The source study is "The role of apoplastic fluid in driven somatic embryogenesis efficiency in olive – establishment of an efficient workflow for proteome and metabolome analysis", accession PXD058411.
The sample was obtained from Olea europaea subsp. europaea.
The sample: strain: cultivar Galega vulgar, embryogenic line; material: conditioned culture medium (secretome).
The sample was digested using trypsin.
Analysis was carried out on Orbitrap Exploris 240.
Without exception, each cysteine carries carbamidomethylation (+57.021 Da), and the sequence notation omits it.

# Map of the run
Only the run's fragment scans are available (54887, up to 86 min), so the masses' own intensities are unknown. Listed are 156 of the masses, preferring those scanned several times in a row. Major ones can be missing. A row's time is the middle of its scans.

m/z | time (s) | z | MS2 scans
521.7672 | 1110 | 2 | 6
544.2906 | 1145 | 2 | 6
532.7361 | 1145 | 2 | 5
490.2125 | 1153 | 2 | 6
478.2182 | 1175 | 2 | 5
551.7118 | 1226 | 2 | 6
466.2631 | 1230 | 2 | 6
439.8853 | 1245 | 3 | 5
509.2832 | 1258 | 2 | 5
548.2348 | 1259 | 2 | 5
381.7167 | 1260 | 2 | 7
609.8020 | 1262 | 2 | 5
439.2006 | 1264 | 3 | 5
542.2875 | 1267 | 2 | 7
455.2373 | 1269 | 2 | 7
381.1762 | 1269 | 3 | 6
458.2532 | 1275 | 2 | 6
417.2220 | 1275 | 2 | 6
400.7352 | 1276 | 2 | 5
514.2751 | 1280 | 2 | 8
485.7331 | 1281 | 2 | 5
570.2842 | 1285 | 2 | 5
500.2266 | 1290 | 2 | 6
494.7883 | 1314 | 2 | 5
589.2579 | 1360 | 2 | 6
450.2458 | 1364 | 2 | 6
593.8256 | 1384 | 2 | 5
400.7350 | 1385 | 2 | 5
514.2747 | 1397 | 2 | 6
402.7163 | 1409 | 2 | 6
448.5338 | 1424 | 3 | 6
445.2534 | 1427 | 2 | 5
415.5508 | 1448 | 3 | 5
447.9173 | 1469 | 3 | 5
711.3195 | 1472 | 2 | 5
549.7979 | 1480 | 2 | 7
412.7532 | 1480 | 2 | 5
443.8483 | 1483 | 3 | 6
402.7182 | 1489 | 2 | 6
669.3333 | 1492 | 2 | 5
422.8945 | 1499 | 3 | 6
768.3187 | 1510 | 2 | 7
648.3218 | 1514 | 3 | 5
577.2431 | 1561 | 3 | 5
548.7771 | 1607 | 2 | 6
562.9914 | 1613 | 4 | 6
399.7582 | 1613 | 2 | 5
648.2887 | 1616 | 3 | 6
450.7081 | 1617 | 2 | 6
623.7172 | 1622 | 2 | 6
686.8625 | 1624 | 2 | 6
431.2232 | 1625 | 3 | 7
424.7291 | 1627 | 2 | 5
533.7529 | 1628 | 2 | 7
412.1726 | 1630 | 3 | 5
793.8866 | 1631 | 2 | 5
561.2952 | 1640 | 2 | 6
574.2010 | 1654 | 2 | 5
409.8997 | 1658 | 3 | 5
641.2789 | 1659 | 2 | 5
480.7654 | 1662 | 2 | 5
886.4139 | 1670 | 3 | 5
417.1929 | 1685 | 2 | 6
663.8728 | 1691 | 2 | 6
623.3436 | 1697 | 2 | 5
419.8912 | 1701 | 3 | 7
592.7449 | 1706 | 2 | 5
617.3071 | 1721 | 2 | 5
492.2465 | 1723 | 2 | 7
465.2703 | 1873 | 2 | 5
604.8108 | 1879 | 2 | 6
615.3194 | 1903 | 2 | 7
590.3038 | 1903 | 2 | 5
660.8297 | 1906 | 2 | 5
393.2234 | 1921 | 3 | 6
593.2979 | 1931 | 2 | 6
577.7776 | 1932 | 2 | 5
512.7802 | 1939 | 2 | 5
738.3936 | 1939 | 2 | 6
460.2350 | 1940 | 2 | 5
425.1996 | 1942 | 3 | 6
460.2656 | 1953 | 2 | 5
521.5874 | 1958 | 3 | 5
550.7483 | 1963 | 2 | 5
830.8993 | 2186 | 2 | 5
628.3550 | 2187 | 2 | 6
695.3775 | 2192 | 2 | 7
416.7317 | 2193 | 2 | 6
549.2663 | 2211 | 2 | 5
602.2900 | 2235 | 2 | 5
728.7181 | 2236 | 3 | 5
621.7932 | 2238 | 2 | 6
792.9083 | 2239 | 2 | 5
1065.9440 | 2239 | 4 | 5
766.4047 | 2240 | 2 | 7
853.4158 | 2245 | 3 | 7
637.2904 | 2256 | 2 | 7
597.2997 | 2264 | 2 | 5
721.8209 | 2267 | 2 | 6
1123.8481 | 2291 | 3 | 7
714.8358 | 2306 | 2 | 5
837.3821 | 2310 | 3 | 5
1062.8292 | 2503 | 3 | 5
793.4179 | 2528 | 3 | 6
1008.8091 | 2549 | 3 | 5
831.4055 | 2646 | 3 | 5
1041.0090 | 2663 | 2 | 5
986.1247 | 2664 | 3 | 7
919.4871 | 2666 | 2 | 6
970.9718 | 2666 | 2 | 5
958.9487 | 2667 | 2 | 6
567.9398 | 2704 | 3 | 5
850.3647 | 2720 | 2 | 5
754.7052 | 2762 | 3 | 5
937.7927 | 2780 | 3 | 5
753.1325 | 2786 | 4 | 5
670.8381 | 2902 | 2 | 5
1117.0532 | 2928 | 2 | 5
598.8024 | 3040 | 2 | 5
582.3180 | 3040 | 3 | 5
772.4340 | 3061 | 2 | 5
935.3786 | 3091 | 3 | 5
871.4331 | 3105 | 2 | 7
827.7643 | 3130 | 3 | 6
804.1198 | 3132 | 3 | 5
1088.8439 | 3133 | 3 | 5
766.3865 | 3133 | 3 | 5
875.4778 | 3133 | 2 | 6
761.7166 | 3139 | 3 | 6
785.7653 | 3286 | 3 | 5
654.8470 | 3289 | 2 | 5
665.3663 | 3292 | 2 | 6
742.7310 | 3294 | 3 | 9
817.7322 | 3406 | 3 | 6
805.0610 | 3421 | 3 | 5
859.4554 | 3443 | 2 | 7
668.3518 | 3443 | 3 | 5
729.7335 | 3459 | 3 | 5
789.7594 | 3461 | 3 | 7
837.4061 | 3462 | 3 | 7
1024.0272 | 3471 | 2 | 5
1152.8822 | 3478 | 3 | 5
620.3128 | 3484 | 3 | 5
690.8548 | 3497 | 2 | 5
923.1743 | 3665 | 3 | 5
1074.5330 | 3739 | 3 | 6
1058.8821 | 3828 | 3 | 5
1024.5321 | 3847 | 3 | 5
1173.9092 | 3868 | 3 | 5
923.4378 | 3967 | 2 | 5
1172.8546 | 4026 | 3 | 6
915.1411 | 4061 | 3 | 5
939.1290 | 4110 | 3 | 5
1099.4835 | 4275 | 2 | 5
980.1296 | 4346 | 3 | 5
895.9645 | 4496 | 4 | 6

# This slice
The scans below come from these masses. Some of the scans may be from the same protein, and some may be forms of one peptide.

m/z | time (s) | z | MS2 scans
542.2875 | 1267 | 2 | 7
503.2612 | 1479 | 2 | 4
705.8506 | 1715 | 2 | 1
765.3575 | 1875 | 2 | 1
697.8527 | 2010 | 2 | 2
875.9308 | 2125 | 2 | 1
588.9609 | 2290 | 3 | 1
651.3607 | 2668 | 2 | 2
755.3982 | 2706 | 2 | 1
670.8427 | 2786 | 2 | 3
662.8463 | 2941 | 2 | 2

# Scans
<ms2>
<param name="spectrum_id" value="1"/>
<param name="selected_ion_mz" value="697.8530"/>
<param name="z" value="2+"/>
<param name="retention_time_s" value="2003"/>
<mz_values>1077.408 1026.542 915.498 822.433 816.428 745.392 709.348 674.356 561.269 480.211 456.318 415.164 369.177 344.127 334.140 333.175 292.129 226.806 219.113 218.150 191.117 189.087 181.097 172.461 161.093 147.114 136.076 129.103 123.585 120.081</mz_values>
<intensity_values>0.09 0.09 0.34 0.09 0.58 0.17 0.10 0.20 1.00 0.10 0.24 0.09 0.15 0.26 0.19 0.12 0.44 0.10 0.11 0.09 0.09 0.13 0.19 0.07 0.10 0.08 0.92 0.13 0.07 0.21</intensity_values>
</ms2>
Best match: STYQVAALPMDAK (0.99)
Annotation:
y5 561.269
Imm-Y 136.076
y8 816.428
internal YQ 292.129
y9 915.498
internal PMD 344.127
y6 674.356
b3-H2O 334.140
y7 745.392
y1-H2O 129.103
b2 189.087
y3 333.175
a2 161.093
b4 480.211
y2 218.150
internal PMDA 415.164
y1 147.114

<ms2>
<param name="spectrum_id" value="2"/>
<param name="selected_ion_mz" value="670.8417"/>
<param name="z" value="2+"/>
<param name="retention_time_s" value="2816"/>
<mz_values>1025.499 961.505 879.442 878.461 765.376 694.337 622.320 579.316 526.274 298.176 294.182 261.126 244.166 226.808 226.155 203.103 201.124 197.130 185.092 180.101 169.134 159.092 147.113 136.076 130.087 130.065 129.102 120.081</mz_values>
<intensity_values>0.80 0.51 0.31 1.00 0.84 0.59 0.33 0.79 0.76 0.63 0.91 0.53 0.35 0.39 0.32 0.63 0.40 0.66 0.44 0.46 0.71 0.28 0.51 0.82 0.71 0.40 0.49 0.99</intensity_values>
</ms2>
Best match: TTIM[+15.9949]LADLGDFK (0.99)
Annotation:
y8 878.461
Imm-F 120.081
y2 294.182
y7 765.376
y9 1025.499
y5 579.316
y1-NH3 130.087
b2 203.103
b3-H2O 298.176
y6 694.337
internal IM[+15.9949] 261.126
y9-CH4SO 961.505
y1 147.113
y1-H2O 129.102
b2-H2O 185.092

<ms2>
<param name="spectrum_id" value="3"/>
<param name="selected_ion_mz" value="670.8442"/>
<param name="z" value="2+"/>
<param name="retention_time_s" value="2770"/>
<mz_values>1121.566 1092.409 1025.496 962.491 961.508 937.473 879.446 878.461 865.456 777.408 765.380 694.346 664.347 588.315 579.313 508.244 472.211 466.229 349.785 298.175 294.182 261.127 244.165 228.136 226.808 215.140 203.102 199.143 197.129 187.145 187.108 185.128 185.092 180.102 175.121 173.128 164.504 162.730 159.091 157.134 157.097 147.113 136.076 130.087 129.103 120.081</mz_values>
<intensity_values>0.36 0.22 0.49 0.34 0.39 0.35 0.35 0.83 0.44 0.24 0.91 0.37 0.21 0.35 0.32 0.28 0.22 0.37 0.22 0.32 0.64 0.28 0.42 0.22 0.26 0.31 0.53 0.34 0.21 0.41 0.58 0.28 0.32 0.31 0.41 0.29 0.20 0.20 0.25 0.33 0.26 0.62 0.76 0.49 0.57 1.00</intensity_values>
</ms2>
Same precursor as scan 2. Recurring here: that scan's b2, y1, y2, y5, y6, y7, y8 and y9.
Best match: TTIM[+15.9949]LADLGDFK (0.99)
Annotation:
Imm-F 120.081
y7 765.380
y8 878.461
y2 294.182
y1 147.113
y1-H2O 129.103
b2 203.102
y1-NH3 130.087
y9 1025.496
internal TI-CO 187.145
y6 694.346
y4 466.229
internal LA-CO 157.134
b3-H2O 298.175
b2-H2O 185.092
y5 579.313
internal TI 215.140
internal LA 185.128
internal IM[+15.9949] 261.127
internal TI-H2O 197.129

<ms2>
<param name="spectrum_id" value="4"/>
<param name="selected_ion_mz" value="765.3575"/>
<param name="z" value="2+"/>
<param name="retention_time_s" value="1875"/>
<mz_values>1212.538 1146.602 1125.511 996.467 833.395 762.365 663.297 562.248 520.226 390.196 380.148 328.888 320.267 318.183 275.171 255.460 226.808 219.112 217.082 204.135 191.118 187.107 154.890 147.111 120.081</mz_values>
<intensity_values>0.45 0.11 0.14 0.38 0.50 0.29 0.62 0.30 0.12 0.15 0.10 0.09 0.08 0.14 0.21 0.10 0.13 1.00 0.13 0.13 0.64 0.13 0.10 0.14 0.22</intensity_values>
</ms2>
Best match: AFVSEYAVTGDDAGK (0.75)
Annotation:
b2 219.112
a2 191.118
y7 663.297
y9 833.395
y12 1212.538
y10 996.467
y6 562.248
y8 762.365
Imm-F 120.081
y3 275.171
y4 390.196
y1 147.111
y11 1125.511
b3 318.183
y2 204.135
y2-NH3 187.107
internal SE 217.082
internal SEY 380.148

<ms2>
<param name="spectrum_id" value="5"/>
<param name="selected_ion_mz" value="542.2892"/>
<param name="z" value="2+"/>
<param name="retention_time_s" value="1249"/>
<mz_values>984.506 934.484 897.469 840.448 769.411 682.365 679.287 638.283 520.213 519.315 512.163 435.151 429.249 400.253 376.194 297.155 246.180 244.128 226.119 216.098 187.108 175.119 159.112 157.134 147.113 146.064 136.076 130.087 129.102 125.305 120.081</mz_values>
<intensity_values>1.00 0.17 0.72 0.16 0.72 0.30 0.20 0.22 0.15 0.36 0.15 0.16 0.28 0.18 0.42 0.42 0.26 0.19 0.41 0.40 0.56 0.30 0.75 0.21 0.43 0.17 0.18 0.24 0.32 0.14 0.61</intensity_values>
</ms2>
Best match: VSGASYSSVVK (0.99)
Annotation:
y10 984.506
a2 159.112
y9 897.469
y7 769.411
b2 187.108
y1 147.113
b4-H2O 297.155
b3-H2O 226.119
internal SGA 216.098
y5 519.315
y1-H2O 129.102
y2 246.180
y1-NH3 130.087
b3 244.128
Imm-Y 136.076
y8 840.448

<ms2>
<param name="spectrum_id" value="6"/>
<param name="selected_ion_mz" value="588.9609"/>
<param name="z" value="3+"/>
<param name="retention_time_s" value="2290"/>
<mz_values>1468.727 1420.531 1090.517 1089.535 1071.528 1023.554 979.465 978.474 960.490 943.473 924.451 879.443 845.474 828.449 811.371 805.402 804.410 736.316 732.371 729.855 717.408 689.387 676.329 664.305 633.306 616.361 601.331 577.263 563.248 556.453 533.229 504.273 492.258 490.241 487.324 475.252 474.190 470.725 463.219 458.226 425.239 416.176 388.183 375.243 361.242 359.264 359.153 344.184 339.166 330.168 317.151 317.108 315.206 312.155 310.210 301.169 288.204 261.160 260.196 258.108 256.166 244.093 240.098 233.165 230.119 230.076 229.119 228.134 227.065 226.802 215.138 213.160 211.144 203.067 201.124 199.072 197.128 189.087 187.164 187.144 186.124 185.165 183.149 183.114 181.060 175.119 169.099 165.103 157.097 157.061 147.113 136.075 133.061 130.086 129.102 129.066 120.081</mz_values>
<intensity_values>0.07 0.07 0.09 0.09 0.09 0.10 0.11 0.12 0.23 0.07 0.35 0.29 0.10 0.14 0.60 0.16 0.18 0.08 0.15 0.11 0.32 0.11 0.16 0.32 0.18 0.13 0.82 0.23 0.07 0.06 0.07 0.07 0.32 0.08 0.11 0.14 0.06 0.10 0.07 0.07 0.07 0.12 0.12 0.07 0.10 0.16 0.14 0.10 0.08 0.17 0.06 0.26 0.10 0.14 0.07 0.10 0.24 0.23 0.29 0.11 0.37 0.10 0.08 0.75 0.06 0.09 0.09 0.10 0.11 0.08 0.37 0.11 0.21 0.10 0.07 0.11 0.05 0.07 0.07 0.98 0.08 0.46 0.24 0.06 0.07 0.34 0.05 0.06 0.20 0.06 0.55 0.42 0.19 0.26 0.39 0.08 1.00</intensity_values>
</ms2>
Best match: FISDNVEDQTEQVLK (0.99)
Annotation:
Imm-F 120.081
a2 233.165
y1 147.113
y1-H2O 129.102
y6 717.408
y2 260.196
y1-NH3 130.086
internal SDN 317.108
b2 261.160
b5 577.263
y8 960.490
b6 676.329
y3 359.264
y7-NH3 828.449
internal QTE 359.153
y5 616.361
internal SDNV 416.176
y4 487.324
y7 845.474
y9-H2O 1071.528
y9 1089.535
internal TEQV 458.226
y8-NH3 943.473
b4 463.219

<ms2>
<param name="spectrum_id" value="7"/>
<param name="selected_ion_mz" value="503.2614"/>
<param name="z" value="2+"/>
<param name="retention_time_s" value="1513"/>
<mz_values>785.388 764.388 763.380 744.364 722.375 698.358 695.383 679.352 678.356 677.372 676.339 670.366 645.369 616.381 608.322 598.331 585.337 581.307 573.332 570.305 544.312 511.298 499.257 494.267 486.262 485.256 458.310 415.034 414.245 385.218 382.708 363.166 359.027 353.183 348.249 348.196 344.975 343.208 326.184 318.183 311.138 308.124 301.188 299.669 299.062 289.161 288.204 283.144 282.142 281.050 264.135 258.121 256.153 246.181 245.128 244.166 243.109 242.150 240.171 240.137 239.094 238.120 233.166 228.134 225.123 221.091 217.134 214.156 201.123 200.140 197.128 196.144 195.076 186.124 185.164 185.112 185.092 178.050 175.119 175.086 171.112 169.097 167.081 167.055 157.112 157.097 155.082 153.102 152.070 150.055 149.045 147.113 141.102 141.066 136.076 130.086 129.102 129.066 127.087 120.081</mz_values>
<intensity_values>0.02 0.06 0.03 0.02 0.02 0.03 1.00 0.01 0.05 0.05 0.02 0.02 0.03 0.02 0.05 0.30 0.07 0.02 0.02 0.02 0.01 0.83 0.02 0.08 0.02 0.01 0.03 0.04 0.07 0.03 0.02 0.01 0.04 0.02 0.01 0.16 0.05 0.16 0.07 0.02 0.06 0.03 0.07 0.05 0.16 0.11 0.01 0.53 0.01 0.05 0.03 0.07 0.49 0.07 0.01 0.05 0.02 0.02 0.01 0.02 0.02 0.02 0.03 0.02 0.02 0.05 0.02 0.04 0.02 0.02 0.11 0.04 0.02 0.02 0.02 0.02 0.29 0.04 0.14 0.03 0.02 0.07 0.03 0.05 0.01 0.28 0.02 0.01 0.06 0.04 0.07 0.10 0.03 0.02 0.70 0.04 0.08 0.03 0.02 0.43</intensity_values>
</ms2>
Best match: YFPSPAPAR (0.99)
Annotation:
y7 695.383
y5 511.298
Imm-Y 136.076
a2 283.144
y5++ 256.153
Imm-F 120.081
y6 598.331
internal PS 185.092
internal PS-CO 157.097
y3 343.208
y7++ 348.196
y1 175.119
y5-NH3 494.267
y3-NH3 326.184
internal PA 169.097
y4 414.245
b2 311.138
y7-H2O 677.372
y7-NH3 678.356
y6++ 299.669
internal PA-CO 141.102
internal PS-H2O 167.081
internal PSPA 353.183
y6-NH3 581.307
internal FP-CO 217.134
internal FP 245.128

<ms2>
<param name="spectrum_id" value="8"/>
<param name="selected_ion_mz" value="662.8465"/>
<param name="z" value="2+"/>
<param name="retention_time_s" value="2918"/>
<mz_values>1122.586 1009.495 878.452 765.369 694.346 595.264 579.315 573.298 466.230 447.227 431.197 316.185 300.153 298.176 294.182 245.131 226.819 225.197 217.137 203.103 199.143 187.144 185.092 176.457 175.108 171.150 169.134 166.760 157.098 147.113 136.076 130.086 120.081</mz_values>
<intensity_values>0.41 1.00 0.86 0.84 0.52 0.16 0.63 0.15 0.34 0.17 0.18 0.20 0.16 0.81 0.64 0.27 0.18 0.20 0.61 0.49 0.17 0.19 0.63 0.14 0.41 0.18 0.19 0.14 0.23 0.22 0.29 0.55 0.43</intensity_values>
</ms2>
Relative to scan 2, the neutral mass is about 15.99 Da lighter. Recurring here: that scan's b2, y1, y2, y5, y6, y7 and y8. Shifted by that mass: scan 2's y9 to 1009.495.
Best match: TTIMLADLGDFK (0.99)
Annotation:
y9 1009.495
y8 878.452
y7 765.369
b3-H2O 298.176
y2 294.182
b2-H2O 185.092
y5 579.315
internal IM-CO 217.137
y1-NH3 130.086
y6 694.346
b2 203.103
Imm-F 120.081
a2 175.108
y10 1122.586
y4 466.230
internal IM 245.131
y1 147.113
b3 316.185
internal MLAD 431.197
b4 447.227
internal LAD 300.153

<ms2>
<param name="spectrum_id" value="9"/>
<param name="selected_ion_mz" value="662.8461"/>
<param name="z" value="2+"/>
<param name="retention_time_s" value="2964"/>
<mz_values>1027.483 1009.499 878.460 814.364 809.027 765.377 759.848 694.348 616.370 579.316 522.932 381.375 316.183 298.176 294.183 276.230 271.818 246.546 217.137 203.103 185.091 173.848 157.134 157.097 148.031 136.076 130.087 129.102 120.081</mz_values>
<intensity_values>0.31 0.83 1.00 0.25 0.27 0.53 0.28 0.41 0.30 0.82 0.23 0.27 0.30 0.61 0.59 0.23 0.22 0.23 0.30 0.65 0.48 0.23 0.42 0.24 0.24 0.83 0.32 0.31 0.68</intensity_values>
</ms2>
Same precursor as scan 8. Shared peaks include scan 8's b2, b3, y2, y5, y6, y7, y8 and y9.
Best match: TTIMLADLGDFK (0.99)
Annotation:
y8 878.460
y9 1009.499
y5 579.316
Imm-F 120.081
b2 203.103
b3-H2O 298.176
y2 294.183
y7 765.377
b2-H2O 185.091
y6 694.348
y1-NH3 130.087
y1-H2O 129.102
b3 316.183

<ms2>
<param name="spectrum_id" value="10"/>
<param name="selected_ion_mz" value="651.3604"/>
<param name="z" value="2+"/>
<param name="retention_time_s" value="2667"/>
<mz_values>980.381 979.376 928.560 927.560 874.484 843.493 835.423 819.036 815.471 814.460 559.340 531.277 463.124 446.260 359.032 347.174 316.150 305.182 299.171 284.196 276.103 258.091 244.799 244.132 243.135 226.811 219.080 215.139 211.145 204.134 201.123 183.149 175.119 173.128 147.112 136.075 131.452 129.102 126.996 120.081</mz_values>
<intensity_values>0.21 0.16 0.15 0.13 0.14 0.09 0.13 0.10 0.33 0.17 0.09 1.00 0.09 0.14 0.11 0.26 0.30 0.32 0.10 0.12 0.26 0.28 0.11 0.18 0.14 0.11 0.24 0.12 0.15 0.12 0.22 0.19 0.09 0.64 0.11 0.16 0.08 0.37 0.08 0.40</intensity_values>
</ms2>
Best match: MSGVLGLIPETGK (0.99)
Annotation:
y5 531.277
y1-H2O 129.102
y3 305.182
b3-H2O 258.091
b3 276.103
b2 219.080
internal SGV 244.132
y8 814.460
y9 M+1 928.560
y9 927.560
y2 204.134
internal LGL 284.196
y1 147.112

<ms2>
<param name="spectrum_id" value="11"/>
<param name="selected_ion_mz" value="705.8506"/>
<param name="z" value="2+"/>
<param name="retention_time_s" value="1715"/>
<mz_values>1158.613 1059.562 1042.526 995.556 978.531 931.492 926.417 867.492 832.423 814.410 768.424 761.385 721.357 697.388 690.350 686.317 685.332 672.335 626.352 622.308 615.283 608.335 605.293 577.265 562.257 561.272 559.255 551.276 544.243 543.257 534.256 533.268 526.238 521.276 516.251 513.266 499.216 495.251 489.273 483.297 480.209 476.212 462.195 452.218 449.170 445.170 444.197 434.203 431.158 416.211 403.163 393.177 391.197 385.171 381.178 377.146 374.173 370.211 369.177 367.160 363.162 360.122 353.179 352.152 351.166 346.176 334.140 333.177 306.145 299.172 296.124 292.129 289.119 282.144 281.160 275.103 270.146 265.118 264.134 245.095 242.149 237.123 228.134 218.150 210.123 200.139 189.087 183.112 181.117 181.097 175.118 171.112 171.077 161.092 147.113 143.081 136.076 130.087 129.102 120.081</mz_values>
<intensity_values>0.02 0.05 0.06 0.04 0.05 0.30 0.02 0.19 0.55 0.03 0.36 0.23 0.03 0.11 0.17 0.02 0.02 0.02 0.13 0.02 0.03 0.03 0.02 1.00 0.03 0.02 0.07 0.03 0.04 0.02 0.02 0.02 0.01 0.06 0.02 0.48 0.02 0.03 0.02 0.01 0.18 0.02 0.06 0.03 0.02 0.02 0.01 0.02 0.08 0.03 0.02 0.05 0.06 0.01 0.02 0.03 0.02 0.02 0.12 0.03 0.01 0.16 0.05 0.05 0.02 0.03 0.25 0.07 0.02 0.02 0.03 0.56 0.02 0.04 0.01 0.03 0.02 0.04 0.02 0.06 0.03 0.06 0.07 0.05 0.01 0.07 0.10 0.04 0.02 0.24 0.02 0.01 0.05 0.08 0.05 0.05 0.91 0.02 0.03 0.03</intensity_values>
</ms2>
Compared with scan 1, the neutral mass is about 16.00 Da heavier. Shared peaks include scan 1's b2, b4, y1, y2 and y3. Shifted by that mass: scan 1's y5 to 577.265, y6 to 690.350, y7 to 761.385, y8 to 832.423.
Best match: STYQVAALPM[+15.9949]DAK (0.80); else STYQVAALP[+15.9949]MDAK (0.20)
Annotation for the first candidate:
y5 577.265
Imm-Y 136.076
internal YQ 292.129
y8 832.423
y5-CH4SO 513.266
y8-CH4SO 768.424
b9 931.492
b3-H2O 334.140
y7 761.385
y9-CH4SO 867.492
b4 480.209
y6 690.350
internal PM[+15.9949]D 360.122
y6-CH4SO 626.352
y7-CH4SO 697.388
b2 189.087
a2 161.092
internal PM[+15.9949]DA 431.158
y5-H2O 559.255
y2-H2O 200.139
internal QV 228.134
y3 333.177
y10-H2O++ 521.276
y10-NH3 1042.526
internal YQV 391.197
b4-H2O 462.195
internal PM[+15.9949] 245.095
internal TY-CO 237.123
y2 218.150
internal TYQ 393.177
internal AA 143.081
b3 352.152
y10 1059.562
y1 147.113
b2-H2O 171.077
y10-CH4SO 995.556
internal TY 265.118
y1-H2O 129.102
internal VAA 242.149
b5-NH3 562.257
b7 721.357
y8-H2O 814.410
b5-H2O 561.272
y6-H2O 672.335
internal QVA 299.172
y1-NH3 130.087
internal YQ-CO 264.134
internal QVAA 370.211
y11-CH4SO 1158.613
internal VA 171.112

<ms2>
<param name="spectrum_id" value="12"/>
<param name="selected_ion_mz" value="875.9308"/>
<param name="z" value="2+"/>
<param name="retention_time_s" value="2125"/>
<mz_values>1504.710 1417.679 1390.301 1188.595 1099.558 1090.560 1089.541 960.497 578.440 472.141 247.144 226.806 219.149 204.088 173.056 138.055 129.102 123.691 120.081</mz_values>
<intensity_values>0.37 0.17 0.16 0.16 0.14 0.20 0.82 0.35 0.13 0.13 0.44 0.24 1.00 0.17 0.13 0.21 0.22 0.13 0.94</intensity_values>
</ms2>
Best match: FVSDNVEDQTEQVLK (0.90)
Annotation:
a2 219.149
Imm-F 120.081
y9 1089.541
b2 247.144
y13 1504.710
y8 960.497
y1-H2O 129.102
y12 1417.679

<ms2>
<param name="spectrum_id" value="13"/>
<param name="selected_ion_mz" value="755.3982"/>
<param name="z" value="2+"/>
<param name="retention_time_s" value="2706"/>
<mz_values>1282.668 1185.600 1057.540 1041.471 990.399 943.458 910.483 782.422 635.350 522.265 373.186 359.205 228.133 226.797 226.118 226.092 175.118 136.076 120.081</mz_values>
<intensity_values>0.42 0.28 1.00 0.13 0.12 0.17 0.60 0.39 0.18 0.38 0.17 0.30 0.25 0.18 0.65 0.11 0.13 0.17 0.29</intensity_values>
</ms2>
Best match: LNPQFQFLYPSR (0.99)
Annotation:
y8 1057.540
internal PQ 226.118
y7 910.483
y10 1282.668
y6 782.422
y4 522.265
y3 359.205
Imm-F 120.081
y9 1185.600
b2 228.133
y5 635.350
internal PQF 373.186
Imm-Y 136.076
y1 175.118

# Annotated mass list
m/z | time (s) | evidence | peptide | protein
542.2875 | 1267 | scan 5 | VSGASYSSVVK | Uncharacterized protein (A0A8S0TJM6)
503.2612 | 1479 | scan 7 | YFPSPAPAR | Uncharacterized protein (A0A8S0TJM6)
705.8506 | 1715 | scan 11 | STYQVAALPM[+15.9949]DAK (site uncertain) | Uncharacterized protein (A0A8S0TJM6)
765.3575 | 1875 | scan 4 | AFVSEYAVTGDDAGK (uncertain) | -
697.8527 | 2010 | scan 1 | STYQVAALPMDAK | Uncharacterized protein (A0A8S0TJM6)
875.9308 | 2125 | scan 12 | FVSDNVEDQTEQVLK | a variant or close relative of Uncharacterized protein (A0A8S0TJM6)
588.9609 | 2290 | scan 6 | FISDNVEDQTEQVLK | Uncharacterized protein (A0A8S0TJM6)
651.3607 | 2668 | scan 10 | MSGVLGLIPETGK | Uncharacterized protein (A0A8S0TJM6)
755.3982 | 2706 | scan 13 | LNPQFQFLYPSR | Aspartic ase 1 isoform X1 (A0A8S0R3E3)
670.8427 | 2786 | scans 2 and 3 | TTIM[+15.9949]LADLGDFK | Uncharacterized protein (A0A8S0TJM6)
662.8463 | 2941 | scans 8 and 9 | TTIMLADLGDFK | Uncharacterized protein (A0A8S0TJM6)

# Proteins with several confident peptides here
- Scans 1, 2, 3, 5, 6, 7, 8, 9, 10, 11 and 12: 7 peptides of Uncharacterized protein (OLEA9_A088712, A0A8S0TJM6) or of its close relatives.